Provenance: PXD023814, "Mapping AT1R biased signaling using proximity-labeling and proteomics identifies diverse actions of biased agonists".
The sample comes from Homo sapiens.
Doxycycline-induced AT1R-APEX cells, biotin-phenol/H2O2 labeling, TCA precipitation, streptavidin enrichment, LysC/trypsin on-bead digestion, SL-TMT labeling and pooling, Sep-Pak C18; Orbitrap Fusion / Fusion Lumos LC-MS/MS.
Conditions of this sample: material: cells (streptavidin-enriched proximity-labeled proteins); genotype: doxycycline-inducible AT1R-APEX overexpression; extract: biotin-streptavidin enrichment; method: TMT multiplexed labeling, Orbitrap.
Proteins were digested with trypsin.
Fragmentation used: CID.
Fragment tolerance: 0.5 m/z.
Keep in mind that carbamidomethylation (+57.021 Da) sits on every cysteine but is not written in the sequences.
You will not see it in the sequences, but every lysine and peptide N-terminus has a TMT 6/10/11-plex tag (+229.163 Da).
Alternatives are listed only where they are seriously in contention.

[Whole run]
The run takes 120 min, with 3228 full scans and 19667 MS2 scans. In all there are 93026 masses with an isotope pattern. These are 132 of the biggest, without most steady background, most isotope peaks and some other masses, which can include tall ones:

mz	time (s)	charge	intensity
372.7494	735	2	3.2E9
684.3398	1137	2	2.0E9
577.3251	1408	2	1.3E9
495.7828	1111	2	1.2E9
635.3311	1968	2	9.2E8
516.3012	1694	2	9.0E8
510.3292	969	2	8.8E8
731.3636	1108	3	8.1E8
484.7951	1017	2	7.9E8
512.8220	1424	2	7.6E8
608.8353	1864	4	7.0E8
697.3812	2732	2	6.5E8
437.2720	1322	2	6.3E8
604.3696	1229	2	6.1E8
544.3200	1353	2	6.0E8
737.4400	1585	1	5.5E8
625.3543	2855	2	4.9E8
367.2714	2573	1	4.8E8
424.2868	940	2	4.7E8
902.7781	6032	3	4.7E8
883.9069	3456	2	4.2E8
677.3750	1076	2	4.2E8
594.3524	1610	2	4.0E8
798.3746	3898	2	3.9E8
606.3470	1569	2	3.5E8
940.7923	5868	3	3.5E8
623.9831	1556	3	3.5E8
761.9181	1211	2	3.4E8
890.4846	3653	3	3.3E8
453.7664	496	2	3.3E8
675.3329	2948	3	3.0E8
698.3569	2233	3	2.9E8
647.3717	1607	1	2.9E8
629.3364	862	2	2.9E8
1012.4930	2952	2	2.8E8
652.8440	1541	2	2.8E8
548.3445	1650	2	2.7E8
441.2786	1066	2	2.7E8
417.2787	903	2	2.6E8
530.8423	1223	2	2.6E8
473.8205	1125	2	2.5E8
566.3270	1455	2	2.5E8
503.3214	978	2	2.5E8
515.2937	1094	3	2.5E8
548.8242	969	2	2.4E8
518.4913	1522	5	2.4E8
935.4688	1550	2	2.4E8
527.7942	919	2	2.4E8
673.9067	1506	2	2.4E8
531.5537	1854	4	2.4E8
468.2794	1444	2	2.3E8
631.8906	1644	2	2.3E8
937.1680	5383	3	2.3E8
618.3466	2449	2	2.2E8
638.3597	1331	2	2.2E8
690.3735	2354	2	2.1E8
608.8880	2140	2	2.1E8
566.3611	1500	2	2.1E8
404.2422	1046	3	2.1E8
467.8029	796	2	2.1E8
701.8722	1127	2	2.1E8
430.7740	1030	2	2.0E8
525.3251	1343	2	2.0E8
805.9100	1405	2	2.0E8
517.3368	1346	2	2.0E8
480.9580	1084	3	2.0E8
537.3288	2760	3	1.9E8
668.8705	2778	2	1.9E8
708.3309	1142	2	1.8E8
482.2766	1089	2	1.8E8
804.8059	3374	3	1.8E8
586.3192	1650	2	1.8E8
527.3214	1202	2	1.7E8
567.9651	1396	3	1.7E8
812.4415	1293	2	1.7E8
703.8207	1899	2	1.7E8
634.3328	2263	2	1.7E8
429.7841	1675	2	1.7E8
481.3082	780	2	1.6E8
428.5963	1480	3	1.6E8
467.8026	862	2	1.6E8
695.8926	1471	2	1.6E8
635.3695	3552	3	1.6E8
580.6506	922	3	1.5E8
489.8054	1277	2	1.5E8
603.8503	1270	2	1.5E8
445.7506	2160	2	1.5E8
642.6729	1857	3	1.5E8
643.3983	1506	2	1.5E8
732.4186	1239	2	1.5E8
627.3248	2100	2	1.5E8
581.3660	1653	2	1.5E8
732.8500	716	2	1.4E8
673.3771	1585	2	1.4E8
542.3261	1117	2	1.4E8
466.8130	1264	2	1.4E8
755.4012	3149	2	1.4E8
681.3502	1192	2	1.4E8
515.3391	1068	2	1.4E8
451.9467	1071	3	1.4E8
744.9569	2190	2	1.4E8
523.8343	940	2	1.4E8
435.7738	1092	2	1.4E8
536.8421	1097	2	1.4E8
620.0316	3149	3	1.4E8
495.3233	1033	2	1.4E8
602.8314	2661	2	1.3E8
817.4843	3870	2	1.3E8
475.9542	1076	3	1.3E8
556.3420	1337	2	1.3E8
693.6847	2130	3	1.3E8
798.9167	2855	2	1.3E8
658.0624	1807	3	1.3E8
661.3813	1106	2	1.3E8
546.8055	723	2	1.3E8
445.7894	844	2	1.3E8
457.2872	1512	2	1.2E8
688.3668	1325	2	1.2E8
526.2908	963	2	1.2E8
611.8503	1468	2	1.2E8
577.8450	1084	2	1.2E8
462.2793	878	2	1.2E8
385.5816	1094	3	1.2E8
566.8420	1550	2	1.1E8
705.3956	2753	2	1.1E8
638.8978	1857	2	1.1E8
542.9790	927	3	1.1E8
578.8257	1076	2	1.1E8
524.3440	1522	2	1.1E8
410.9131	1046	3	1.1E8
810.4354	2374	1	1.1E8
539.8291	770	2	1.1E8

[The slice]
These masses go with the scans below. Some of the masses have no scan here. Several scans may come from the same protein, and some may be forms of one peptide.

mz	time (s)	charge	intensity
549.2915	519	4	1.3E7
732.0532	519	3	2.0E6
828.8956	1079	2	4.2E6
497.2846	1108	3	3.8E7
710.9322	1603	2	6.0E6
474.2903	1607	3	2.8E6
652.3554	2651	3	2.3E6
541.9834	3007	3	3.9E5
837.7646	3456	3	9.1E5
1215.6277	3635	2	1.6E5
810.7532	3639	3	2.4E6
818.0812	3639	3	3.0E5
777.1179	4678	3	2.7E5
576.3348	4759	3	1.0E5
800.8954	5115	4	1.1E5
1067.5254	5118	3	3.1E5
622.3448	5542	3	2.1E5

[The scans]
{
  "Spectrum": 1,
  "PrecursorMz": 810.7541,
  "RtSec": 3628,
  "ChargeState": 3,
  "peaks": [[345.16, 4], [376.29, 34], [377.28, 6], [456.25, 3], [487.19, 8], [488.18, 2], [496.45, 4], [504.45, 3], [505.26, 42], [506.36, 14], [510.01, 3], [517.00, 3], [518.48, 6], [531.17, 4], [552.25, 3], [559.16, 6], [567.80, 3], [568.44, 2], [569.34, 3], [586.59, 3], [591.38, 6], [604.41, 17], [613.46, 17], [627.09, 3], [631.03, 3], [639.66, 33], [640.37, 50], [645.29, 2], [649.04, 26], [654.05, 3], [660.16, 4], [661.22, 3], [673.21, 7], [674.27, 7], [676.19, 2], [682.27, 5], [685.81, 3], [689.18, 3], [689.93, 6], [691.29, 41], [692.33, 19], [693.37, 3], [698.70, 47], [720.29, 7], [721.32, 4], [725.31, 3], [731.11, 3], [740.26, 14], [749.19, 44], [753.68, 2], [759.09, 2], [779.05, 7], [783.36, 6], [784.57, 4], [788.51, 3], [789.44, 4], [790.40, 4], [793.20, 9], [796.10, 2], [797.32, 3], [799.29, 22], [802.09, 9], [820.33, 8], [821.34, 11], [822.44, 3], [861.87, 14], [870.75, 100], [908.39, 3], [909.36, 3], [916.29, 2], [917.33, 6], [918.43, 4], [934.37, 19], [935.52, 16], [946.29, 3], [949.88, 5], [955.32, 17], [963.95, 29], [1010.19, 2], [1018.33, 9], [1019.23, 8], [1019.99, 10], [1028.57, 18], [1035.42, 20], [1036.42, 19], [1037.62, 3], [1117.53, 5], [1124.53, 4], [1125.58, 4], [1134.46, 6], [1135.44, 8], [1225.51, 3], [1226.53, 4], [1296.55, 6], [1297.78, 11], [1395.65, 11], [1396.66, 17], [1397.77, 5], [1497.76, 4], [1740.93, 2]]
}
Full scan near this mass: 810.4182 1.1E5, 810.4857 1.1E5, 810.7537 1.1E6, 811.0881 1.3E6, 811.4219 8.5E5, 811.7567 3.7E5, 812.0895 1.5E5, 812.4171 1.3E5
Best candidate: TFLETSTDTAVTNEWEK, probability 0.99
Source protein: Band 4.1-like protein 3 (EPB41L3, Q9Y2J2)
Peak identities:
376.29 → y1
505.26 → y2
691.29 → y3
820.33 → y4
934.37 → y5
1035.42 → y6
1134.46 → y7
567.80 → y7²⁺
591.38 → b3
720.29 → b4
821.34 → b5
908.39 → b6
1124.53 → b8
1225.51 → b9
613.46 → b9²⁺
1296.55 → b10
649.04 → b10²⁺
1395.65 → b11
698.70 → b11²⁺
749.19 → b12²⁺
870.75 → b14²⁺
963.95 → b15²⁺
487.19 → y2-H2O
1117.53 → y7-NH3
604.41 → b9-H2O²⁺
639.66 → b10-H2O²⁺
740.26 → b12-H2O²⁺ or b12-NH3²⁺
861.87 → b14-H2O²⁺ or b14-NH3²⁺
377.28 → y1+i
506.36 → y2+i
692.33 → y3+i
721.32 → b4+i
822.44 → b5+i

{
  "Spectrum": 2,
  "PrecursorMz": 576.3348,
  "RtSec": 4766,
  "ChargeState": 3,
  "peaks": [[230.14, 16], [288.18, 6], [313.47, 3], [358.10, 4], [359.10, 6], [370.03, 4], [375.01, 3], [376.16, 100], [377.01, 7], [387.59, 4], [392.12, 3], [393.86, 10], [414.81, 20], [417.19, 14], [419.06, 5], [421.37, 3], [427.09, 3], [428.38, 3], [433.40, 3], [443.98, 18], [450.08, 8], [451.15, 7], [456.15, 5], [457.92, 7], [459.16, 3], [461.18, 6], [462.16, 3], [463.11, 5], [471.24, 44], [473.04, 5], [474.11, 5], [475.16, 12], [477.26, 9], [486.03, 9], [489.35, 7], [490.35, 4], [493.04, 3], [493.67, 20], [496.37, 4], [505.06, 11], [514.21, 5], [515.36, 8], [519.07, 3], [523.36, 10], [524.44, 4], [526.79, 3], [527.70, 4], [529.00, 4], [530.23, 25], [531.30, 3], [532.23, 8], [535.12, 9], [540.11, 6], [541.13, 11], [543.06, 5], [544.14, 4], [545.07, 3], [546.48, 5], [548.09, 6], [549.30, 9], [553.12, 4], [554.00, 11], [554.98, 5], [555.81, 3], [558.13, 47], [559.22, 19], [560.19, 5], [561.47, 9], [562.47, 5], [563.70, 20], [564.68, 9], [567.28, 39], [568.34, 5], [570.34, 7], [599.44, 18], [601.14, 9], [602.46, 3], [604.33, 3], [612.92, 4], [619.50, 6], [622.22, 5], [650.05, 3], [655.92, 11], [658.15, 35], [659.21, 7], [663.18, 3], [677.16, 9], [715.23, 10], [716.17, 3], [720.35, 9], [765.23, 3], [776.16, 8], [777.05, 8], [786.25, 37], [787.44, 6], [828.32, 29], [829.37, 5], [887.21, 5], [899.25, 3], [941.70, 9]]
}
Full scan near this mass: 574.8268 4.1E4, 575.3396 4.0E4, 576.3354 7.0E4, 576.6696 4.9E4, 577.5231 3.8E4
Best candidate: EELNIIQGALELR, probability 0.99
Source protein: Metal transporter CNNM1 (CNNM1, Q9NRU3) (or a close relative)
Peak identities:
288.18 → y2
417.19 → y3
530.23 → y4
658.15 → y6
786.25 → y7
393.86 → y7²⁺
359.10 → b1
715.23 → b4
828.32 → b5
471.24 → b6²⁺
535.12 → b7²⁺
599.44 → b9²⁺
655.92 → b10²⁺
720.35 → b11²⁺
563.70 → y10²⁺ or b8²⁺
601.14 → y5 or b3
531.30 → y4+i
659.21 → y6+i
716.17 → b4+i
787.44 → y7+i
829.37 → b5+i

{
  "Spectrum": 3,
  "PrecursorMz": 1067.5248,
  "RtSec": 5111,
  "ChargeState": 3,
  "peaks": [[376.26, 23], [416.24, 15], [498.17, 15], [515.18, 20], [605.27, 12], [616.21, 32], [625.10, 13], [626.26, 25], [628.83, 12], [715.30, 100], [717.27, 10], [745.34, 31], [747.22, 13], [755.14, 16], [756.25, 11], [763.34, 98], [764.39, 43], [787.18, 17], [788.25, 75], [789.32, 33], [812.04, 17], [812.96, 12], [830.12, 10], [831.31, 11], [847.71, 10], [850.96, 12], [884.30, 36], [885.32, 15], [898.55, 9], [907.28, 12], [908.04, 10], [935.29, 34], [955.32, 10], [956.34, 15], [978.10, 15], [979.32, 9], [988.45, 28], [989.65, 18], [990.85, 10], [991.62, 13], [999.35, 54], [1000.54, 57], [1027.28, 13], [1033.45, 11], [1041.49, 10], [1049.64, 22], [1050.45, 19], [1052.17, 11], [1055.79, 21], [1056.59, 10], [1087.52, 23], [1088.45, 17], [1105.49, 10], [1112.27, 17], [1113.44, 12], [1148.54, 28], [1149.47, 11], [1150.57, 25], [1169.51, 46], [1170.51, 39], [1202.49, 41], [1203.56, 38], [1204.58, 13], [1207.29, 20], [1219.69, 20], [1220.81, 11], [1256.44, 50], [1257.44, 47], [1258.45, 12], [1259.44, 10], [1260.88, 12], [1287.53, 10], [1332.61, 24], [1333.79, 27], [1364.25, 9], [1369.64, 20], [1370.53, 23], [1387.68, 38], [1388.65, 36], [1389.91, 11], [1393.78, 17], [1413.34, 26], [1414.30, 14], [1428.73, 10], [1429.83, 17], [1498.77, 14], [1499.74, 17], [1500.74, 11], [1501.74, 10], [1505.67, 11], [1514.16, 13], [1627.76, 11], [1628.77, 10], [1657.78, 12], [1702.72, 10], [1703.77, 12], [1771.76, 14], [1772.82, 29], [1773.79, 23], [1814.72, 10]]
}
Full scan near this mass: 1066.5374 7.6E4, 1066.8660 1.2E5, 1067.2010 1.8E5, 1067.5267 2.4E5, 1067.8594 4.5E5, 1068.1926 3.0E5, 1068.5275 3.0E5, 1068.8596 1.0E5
Best candidate: WVTFPQVDGQWEELSGLDEEQHSVR, probability 0.99
Source protein: Ephrin type-B receptor 4 (EPHB4, P54760)
Peak identities:
498.17 → y4
626.26 → y5
755.14 → y6
884.30 → y7
999.35 → y8
1169.51 → y10
1256.44 → y11
628.83 → y11²⁺
1498.77 → y13
1627.76 → y14
1219.69 → y21²⁺
416.24 → b1
515.18 → b2
616.21 → b3
763.34 → b4
988.45 → b6
1087.52 → b7
1202.49 → b8
1387.68 → b10
1702.72 → b12
1514.16 → b24²⁺
745.34 → b4-H2O
1369.64 → y12 or b10-H2O
764.39 → b4+i
885.32 → y7+i
1088.45 → b7+i
1170.51 → y10+i
1203.56 → b8+i
1257.44 → y11+i
1388.65 → b10+i
1628.77 → y14+i
1703.77 → b12+i

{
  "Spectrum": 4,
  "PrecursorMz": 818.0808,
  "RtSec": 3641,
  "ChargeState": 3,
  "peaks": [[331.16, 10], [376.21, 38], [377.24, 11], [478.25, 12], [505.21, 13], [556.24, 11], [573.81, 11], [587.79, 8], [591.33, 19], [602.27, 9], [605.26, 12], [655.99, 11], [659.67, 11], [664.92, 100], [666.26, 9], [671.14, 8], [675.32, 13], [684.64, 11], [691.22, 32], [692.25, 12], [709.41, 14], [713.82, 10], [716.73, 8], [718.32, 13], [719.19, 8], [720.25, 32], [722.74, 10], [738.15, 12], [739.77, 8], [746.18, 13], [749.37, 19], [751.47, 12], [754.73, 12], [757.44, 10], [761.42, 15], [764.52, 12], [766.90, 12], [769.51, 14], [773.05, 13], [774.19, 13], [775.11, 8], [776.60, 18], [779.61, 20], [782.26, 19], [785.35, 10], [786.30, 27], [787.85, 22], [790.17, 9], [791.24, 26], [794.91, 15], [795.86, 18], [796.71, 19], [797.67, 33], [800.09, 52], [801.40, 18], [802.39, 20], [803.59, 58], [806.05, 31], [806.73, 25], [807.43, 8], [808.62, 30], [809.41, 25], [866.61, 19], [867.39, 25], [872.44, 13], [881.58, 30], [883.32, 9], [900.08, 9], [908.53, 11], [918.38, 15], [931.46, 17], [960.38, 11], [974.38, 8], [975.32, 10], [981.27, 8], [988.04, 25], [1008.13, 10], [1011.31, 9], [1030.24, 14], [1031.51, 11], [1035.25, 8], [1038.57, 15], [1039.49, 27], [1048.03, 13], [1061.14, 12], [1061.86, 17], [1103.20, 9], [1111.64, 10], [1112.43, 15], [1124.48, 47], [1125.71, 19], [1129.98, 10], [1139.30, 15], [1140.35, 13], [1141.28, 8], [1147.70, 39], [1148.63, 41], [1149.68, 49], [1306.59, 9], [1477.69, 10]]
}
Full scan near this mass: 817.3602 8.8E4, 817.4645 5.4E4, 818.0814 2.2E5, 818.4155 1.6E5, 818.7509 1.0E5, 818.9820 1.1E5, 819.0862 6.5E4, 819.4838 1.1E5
Against scan 1, this peptide measures about 21.98 Da heavier. Recurring here: that scan's b3, b4, b6, b8, y1, y2 and y3. Shifted by that mass, divided by the ion's charge: scan 1's b14²⁺ to 881.58.
Best candidate: TFLETSTDTAVTNEWEK + a sodium ion in place of a proton (+21.982 Da) (site open), probability 0.90
Source protein: Band 4.1-like protein 3 (EPB41L3, Q9Y2J2)
Peak identities:
376.21 → y1
505.21 → y2
691.22 → y3
664.92 → y9²⁺
773.05 → y11²⁺
931.46 → y14²⁺
988.04 → y15²⁺
331.16 → b1
478.25 → b2
591.33 → b3
720.25 → b4
908.53 → b6
1124.48 → b8
806.05 → b13²⁺
881.58 → b14²⁺
974.38 → b15²⁺
377.24 → y1+i
692.25 → y3+i

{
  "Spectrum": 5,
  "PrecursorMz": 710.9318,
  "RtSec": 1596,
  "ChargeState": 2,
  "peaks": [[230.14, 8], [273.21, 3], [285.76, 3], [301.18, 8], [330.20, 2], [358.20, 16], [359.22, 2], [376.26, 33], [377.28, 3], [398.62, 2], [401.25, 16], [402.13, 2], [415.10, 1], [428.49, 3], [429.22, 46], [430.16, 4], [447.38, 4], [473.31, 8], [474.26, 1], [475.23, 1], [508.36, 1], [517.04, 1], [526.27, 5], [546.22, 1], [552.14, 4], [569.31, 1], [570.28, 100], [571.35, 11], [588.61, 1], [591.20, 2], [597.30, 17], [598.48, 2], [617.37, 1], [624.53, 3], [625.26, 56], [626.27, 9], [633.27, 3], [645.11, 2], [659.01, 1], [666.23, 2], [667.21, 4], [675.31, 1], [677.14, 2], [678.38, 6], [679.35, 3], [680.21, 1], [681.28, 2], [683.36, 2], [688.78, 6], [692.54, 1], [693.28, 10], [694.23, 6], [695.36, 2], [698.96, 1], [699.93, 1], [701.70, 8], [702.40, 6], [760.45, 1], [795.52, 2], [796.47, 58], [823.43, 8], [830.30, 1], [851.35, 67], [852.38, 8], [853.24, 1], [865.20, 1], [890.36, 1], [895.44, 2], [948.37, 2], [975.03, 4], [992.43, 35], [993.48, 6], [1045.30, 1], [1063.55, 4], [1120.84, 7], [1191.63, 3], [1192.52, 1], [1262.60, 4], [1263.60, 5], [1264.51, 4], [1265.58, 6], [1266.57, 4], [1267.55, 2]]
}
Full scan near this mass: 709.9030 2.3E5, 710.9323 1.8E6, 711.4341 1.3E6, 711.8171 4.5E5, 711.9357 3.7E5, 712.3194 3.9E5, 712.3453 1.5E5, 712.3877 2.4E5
Best candidate: AGAPVPEPPK, probability 0.99
Source protein: Band 4.1-like protein 3 (EPB41L3, Q9Y2J2)
Peak identities:
376.26 → y1
473.31 → y2
570.28 → y3
796.47 → y5
992.43 → y7
1063.55 → y8
301.18 → b1
358.20 → b2
429.22 → b3
526.27 → b4
625.26 → b5
851.35 → b7
273.21 → a1
330.20 → a2
401.25 → a3
597.30 → a5
823.43 → a7
701.70 → precursor-H2O²⁺
377.28 → y1+i
430.16 → b3+i
474.26 → y2+i
571.35 → y3+i
626.27 → b5+i
852.38 → b7+i
993.48 → y7+i

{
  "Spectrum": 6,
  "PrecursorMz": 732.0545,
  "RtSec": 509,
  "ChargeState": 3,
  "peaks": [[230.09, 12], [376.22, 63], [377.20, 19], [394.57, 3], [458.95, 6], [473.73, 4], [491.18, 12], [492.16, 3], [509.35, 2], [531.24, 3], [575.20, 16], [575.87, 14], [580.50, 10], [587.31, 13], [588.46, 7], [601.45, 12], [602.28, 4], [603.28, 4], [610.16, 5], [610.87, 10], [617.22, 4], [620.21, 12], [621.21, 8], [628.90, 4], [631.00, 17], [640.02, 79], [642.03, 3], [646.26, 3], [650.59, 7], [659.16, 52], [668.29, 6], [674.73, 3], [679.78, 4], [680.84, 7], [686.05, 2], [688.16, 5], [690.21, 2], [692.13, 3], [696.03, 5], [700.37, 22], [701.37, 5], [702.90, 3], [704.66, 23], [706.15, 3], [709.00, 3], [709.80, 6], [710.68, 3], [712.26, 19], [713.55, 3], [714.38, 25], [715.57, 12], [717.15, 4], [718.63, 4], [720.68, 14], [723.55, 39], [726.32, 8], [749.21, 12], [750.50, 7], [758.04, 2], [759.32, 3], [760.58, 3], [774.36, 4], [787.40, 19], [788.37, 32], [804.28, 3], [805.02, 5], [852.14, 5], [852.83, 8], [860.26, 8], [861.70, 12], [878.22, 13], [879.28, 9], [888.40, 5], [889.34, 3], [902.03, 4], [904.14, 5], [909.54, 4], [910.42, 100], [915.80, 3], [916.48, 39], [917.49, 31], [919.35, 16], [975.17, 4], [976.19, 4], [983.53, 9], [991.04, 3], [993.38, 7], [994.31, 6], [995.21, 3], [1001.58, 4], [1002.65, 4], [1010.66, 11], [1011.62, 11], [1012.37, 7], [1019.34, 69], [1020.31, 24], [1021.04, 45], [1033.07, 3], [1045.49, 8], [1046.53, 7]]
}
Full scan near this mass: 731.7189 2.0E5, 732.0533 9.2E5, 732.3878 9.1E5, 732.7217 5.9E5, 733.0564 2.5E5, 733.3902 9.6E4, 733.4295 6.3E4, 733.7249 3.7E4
Best candidate: KAEEERDEEEDK, probability 0.99
Source protein: Band 4.1-like protein 3 (EPB41L3, Q9Y2J2)
Peak identities:
376.22 → y1
491.18 → y2
620.21 → y3
749.21 → y4
878.22 → y5
993.38 → y6
575.20 → y7²⁺
640.02 → y8²⁺
704.66 → y9²⁺
804.28 → y11²⁺
587.31 → b1
787.40 → b3
916.48 → b4
1045.49 → b5
601.45 → b6²⁺
659.16 → b7²⁺
723.55 → b8²⁺
788.37 → b9²⁺
910.42 → b11²⁺
714.38 → b8-H2O²⁺
377.20 → y1+i
492.16 → y2+i
994.31 → y6+i

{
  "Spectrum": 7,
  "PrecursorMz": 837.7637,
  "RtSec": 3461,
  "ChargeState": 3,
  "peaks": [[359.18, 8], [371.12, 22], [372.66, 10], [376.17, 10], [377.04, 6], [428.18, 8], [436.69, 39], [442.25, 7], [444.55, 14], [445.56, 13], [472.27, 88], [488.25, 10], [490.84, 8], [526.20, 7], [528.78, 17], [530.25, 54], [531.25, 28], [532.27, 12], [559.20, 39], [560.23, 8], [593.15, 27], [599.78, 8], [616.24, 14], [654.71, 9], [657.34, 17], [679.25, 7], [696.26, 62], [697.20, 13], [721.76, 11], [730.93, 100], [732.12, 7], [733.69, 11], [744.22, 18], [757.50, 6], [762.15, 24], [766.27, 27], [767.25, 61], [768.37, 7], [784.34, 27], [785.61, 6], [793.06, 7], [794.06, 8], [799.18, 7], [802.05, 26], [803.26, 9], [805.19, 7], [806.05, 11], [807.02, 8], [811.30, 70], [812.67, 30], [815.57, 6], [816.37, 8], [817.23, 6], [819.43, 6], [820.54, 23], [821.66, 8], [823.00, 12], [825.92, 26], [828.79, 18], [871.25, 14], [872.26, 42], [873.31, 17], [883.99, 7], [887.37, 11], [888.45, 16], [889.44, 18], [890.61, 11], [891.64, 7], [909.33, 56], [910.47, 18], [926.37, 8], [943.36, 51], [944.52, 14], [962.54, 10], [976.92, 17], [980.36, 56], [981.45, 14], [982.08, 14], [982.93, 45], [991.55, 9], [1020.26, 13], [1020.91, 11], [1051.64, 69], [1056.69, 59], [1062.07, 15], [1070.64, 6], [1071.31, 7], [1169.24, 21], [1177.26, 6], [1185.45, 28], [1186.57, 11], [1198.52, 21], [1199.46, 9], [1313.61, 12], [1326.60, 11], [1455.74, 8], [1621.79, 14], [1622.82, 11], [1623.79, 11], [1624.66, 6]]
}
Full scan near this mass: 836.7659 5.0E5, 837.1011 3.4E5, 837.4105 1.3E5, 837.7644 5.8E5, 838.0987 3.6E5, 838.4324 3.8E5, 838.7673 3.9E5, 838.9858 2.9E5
Best candidate: EEQQQALEQFAAAAAHSTPVR, probability 0.99
Source protein: Band 4.1-like protein 3 (EPB41L3, Q9Y2J2)
Peak identities:
371.12 → y3
472.27 → y4
559.20 → y5
696.26 → y6
767.25 → y7
909.33 → y9
980.36 → y10
490.84 → y10²⁺
1051.64 → y11
526.20 → y11²⁺
1198.52 → y12
599.78 → y12²⁺
1326.60 → y13
1455.74 → y14
820.54 → y16²⁺
359.18 → b1
488.25 → b2
616.24 → b3
744.22 → b4
872.26 → b5
943.36 → b6
1056.69 → b7
1185.45 → b8
1313.61 → b9
730.93 → b10²⁺
766.27 → b11²⁺
802.05 → b12²⁺
976.92 → b16²⁺
1020.26 → b17²⁺
1071.31 → b18²⁺
1169.24 → b20²⁺
679.25 → y6-NH3
926.37 → b6-NH3
721.76 → b10-H2O²⁺
757.50 → b11-H2O²⁺
1062.07 → b18-H2O²⁺
560.23 → y5+i
697.20 → y6+i
768.37 → y7+i
873.31 → b5+i
910.47 → y9+i
944.52 → b6+i
981.45 → y10+i
1186.57 → b8+i
1199.46 → y12+i

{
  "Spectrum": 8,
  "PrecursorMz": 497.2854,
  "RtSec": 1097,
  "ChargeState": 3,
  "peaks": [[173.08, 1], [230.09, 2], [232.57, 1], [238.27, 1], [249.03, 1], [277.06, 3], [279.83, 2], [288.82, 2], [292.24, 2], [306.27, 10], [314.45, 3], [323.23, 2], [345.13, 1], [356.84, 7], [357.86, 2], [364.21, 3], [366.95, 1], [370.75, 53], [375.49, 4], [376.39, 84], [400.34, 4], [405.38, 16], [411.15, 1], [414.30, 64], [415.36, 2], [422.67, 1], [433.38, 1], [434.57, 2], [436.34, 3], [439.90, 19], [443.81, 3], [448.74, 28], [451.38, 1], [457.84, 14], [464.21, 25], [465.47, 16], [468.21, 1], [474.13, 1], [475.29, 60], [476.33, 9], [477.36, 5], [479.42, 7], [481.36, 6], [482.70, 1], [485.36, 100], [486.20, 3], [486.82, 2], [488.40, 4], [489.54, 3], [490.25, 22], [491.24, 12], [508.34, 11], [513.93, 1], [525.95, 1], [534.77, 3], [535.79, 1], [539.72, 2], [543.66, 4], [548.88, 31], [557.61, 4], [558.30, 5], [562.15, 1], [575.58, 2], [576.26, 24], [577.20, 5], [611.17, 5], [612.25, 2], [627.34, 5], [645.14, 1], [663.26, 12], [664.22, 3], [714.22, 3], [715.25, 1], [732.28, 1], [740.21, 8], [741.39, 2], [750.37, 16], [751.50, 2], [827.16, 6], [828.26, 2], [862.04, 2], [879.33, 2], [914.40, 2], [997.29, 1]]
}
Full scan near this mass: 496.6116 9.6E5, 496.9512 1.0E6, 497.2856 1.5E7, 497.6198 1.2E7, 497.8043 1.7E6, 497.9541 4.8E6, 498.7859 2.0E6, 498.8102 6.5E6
Best candidate: PHFESSTVK, probability 0.99
Source protein: Band 4.1-like protein 3 (EPB41L3, Q9Y2J2)
Peak identities:
475.29 → y2
576.26 → y3
288.82 → y3²⁺
663.26 → y4
750.37 → y5
464.21 → b2
611.17 → b3
306.27 → b3²⁺
740.21 → b4
370.75 → b4²⁺
827.16 → b5
414.30 → b5²⁺
457.84 → b6²⁺
508.34 → b7²⁺
557.61 → b8²⁺
405.38 → b5-H2O²⁺
448.74 → b6-H2O²⁺
548.88 → b8-H2O²⁺
436.34 → a2
476.33 → y2+i
577.20 → y3+i
612.25 → b3+i
664.22 → y4+i
741.39 → b4+i
751.50 → y5+i
828.26 → b5+i

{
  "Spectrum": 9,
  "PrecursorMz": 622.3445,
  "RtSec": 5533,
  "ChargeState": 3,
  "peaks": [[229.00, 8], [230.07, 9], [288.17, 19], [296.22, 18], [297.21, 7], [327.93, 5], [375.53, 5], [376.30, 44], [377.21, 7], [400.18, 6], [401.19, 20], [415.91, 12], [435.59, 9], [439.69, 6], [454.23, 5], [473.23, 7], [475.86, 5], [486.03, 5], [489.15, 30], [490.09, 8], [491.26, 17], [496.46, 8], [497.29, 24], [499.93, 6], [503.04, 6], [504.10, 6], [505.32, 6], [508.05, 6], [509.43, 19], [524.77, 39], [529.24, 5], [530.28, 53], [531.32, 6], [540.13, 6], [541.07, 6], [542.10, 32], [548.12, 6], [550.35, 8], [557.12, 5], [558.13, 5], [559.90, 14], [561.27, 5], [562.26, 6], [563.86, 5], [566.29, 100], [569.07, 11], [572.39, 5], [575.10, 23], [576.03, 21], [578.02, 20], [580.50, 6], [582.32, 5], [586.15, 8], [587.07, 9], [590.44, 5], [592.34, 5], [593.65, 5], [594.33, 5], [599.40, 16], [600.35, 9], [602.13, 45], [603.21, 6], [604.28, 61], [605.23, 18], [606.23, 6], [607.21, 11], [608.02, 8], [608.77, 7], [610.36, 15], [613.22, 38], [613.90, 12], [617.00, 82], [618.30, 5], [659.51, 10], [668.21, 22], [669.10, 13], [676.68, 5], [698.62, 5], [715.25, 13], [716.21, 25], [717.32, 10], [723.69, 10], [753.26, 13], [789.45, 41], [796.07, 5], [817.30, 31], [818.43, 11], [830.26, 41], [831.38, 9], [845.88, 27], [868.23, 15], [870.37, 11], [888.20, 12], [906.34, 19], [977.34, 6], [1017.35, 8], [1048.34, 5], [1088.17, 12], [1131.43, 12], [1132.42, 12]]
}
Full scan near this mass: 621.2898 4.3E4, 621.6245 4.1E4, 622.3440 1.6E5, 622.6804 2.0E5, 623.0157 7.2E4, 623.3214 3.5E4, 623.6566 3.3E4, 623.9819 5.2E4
Best candidate: SDAVLDFATVSEILR, probability 0.99
Source protein: Metal transporter CNNM1 (CNNM1, Q9NRU3)
Peak identities:
288.17 → y2
401.19 → y3
530.28 → y4
617.00 → y5
716.21 → y6
817.30 → y7
888.20 → y8
503.04 → b3
602.13 → b4
715.25 → b5
830.26 → b6
977.34 → b7
489.15 → b7²⁺
1048.34 → b8
524.77 → b8²⁺
575.10 → b9²⁺
668.21 → b11²⁺
789.45 → b13²⁺
845.88 → b14²⁺
1131.43 → b9-H2O
566.29 → b9-H2O²⁺
723.69 → b12-H2O²⁺
531.32 → y4+i
603.21 → b4+i
818.43 → y7+i
831.38 → b6+i

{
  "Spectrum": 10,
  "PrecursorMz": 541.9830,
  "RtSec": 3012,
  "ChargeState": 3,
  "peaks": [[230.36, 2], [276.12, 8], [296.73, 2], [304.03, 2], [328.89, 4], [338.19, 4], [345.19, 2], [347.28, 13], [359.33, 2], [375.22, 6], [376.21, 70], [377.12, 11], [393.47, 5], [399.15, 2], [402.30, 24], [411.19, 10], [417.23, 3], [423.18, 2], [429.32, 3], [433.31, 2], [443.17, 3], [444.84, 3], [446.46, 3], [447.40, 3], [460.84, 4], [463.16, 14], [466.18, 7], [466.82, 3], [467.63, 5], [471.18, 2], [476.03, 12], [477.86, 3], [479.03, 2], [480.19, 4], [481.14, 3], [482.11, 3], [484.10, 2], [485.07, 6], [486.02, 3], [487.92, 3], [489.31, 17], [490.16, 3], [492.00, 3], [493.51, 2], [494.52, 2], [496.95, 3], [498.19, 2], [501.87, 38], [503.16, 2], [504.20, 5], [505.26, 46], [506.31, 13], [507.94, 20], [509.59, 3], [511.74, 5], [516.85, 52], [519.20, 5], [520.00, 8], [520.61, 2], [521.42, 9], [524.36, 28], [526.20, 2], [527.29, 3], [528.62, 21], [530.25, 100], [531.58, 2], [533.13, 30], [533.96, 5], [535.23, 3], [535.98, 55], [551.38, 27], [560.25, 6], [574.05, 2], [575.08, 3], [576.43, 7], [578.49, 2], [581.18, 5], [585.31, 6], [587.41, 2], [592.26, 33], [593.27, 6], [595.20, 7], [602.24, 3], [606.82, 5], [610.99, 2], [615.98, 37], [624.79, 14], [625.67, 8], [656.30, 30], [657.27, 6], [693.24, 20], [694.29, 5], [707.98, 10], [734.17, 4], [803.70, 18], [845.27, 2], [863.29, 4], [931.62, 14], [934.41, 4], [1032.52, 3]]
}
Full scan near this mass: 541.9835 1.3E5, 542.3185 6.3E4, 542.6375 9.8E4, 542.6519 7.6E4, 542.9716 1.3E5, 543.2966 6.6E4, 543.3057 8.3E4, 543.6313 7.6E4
Best candidate: ELLAFQTSEK, probability 0.99
Source protein: Ubiquitin carboxyl-terminal hydrolase 9X (USP9X, Q93008) (or a close relative)
Peak identities:
376.21 → y1
505.26 → y2
592.26 → y3
693.24 → y4
347.28 → y4²⁺
411.19 → y5²⁺
520.00 → y7²⁺
585.31 → b3
656.30 → b4
931.62 → b6
1032.52 → b7
516.85 → b7²⁺
507.94 → b7-H2O²⁺
551.38 → b8-H2O²⁺
615.98 → b9-H2O²⁺
402.30 → b5²⁺ or y5-H2O²⁺
535.98 → precursor-H2O³⁺
377.12 → y1+i
506.31 → y2+i
593.27 → y3+i
657.27 → b4+i
694.29 → y4+i

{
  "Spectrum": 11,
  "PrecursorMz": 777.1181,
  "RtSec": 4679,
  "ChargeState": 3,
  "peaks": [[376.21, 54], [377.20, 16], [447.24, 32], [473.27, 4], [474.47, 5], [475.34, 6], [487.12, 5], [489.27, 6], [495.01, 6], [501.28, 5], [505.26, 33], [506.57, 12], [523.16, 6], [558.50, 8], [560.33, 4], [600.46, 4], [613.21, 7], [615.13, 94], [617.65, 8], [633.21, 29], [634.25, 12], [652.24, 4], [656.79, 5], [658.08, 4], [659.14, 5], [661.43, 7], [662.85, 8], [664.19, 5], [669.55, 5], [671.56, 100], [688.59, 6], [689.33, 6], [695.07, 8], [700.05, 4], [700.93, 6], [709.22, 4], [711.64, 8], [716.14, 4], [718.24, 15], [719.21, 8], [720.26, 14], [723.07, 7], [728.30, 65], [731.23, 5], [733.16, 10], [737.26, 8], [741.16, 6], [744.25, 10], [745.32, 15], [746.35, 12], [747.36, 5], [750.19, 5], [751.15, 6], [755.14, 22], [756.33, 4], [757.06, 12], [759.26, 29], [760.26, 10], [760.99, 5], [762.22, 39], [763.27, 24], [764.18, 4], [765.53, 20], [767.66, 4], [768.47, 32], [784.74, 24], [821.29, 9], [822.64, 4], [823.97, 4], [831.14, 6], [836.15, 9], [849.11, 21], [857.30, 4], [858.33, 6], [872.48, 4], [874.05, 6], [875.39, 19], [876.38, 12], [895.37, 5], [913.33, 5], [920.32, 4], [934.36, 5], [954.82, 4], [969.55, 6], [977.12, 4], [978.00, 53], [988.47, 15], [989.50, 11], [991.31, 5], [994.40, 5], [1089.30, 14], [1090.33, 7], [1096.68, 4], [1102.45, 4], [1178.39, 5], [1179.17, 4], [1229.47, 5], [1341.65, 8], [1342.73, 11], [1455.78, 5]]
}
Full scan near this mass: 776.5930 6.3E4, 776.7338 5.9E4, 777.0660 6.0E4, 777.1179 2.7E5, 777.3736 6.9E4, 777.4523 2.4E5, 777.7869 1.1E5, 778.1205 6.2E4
Best candidate: ALSSAGGVENLILLEQEK, probability 0.99
Source protein: Beta-adducin (ADD2, P35612)
Peak identities:
376.21 → y1
505.26 → y2
633.21 → y3
762.22 → y4
875.39 → y5
988.47 → y6
836.15 → y13²⁺
872.48 → b8
615.13 → b11²⁺
1341.65 → b12
671.56 → b12²⁺
728.30 → b13²⁺
784.74 → b14²⁺
849.11 → b15²⁺
978.00 → b17²⁺
744.25 → y4-H2O
473.27 → a3
745.32 → y4-NH3 or a7
377.20 → y1+i
634.25 → y3+i
763.27 → y4+i
876.38 → y5+i
989.50 → y6+i

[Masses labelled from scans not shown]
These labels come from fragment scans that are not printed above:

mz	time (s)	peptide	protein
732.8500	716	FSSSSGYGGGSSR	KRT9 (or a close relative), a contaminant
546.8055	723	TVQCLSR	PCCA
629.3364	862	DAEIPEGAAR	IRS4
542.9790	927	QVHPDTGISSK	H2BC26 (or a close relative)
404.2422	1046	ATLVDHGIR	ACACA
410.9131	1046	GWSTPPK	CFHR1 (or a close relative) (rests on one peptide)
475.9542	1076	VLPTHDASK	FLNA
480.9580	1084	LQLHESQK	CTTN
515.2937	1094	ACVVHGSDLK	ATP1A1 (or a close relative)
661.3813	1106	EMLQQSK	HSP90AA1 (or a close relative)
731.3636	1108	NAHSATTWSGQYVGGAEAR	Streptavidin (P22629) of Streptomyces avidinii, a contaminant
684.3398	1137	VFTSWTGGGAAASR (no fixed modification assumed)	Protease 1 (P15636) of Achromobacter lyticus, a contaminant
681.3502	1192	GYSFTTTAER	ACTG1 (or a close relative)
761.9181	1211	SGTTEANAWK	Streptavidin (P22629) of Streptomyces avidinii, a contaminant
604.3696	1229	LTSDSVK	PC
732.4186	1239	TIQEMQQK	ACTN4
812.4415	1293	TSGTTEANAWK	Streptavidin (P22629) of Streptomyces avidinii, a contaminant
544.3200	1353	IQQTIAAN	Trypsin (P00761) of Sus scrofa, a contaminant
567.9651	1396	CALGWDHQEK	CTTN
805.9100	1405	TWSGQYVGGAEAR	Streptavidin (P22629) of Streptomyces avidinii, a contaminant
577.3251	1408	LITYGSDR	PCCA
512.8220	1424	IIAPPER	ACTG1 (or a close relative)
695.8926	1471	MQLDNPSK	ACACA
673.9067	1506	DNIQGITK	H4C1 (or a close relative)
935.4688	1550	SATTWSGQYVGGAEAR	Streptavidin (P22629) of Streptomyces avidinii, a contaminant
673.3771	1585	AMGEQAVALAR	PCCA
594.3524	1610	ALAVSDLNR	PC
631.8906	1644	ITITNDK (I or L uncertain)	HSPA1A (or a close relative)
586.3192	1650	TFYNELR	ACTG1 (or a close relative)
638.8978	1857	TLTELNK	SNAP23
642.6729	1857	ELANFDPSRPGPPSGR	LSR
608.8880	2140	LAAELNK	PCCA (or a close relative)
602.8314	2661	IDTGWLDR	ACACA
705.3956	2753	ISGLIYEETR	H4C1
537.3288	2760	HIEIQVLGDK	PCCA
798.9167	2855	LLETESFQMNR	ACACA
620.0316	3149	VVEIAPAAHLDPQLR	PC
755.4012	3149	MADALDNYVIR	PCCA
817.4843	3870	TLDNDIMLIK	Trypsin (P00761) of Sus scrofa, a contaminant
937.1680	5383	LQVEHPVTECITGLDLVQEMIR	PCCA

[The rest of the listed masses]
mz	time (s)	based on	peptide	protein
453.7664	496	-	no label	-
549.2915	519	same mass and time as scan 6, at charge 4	KAEEERDEEEDK	EPB41L3
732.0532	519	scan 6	KAEEERDEEEDK	EPB41L3
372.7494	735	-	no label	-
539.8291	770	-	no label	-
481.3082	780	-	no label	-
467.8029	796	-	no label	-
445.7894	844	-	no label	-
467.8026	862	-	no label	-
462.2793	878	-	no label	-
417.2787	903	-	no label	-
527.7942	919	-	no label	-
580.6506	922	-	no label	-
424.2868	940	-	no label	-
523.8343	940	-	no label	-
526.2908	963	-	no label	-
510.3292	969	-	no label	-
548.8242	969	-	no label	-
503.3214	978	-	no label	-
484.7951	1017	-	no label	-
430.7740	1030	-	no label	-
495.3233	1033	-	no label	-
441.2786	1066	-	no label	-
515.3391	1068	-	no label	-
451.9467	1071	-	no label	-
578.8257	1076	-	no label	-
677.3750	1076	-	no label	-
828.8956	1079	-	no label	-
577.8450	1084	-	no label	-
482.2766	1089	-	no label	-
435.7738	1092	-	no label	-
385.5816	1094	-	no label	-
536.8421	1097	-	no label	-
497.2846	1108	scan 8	PHFESSTVK	EPB41L3
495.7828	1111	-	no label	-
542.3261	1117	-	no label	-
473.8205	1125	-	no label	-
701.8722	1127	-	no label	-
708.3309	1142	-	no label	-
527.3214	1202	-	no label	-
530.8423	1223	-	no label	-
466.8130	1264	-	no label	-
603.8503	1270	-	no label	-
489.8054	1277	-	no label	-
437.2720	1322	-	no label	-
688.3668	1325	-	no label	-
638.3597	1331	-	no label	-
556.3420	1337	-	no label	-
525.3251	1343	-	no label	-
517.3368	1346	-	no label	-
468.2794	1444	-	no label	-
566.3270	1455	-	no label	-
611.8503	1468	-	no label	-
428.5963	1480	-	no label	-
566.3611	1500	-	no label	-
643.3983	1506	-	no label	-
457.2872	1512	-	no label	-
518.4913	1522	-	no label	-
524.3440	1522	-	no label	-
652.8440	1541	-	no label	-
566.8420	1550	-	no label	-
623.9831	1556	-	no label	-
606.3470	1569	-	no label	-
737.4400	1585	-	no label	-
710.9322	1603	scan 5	AGAPVPEPPK	EPB41L3
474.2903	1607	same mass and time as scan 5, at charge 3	AGAPVPEPPK	EPB41L3
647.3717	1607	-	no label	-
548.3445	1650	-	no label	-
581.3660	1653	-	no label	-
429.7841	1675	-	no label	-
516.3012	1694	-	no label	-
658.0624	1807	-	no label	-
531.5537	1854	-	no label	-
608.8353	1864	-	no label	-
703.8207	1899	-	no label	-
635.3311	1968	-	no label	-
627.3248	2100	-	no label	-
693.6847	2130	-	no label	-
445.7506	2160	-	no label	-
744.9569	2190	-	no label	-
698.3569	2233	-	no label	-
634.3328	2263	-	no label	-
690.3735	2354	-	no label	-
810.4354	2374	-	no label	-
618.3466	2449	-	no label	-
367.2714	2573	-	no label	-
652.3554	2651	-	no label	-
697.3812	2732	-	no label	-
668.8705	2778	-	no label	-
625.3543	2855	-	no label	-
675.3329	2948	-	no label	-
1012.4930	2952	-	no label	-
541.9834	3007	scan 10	ELLAFQTSEK	USP9X (or a close relative)
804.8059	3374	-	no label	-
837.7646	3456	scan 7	EEQQQALEQFAAAAAHSTPVR	EPB41L3
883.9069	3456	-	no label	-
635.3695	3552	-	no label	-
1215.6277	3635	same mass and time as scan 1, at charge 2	TFLETSTDTAVTNEWEK	EPB41L3
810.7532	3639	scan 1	TFLETSTDTAVTNEWEK	EPB41L3
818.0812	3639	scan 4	TFLETSTDTAVTNEWEK with a sodium ion in place of a proton (+21.982 Da) (unlocalised)	EPB41L3
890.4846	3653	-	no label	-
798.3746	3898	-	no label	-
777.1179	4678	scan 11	ALSSAGGVENLILLEQEK	ADD2
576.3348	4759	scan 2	EELNIIQGALELR	CNNM1 (or a close relative)
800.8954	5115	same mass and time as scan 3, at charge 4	WVTFPQVDGQWEELSGLDEEQHSVR	EPHB4
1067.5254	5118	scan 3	WVTFPQVDGQWEELSGLDEEQHSVR	EPHB4
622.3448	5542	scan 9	SDAVLDFATVSEILR	CNNM1
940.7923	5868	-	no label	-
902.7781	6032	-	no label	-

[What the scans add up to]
- Scans 1, 4, 5, 6, 7 and 8: 5 peptides of Band 4.1-like protein 3 (EPB41L3, Q9Y2J2). These scans cover residues 29-59, 473-484, 741-757 and 944-952 of its 1087 residues.
- Scans 2 and 9: 2 peptides of Metal transporter CNNM1 (CNNM1, Q9NRU3). These scans cover residues 413-425 and 444-458 of its 951 residues. 1 of the peptides could also come from a close relative.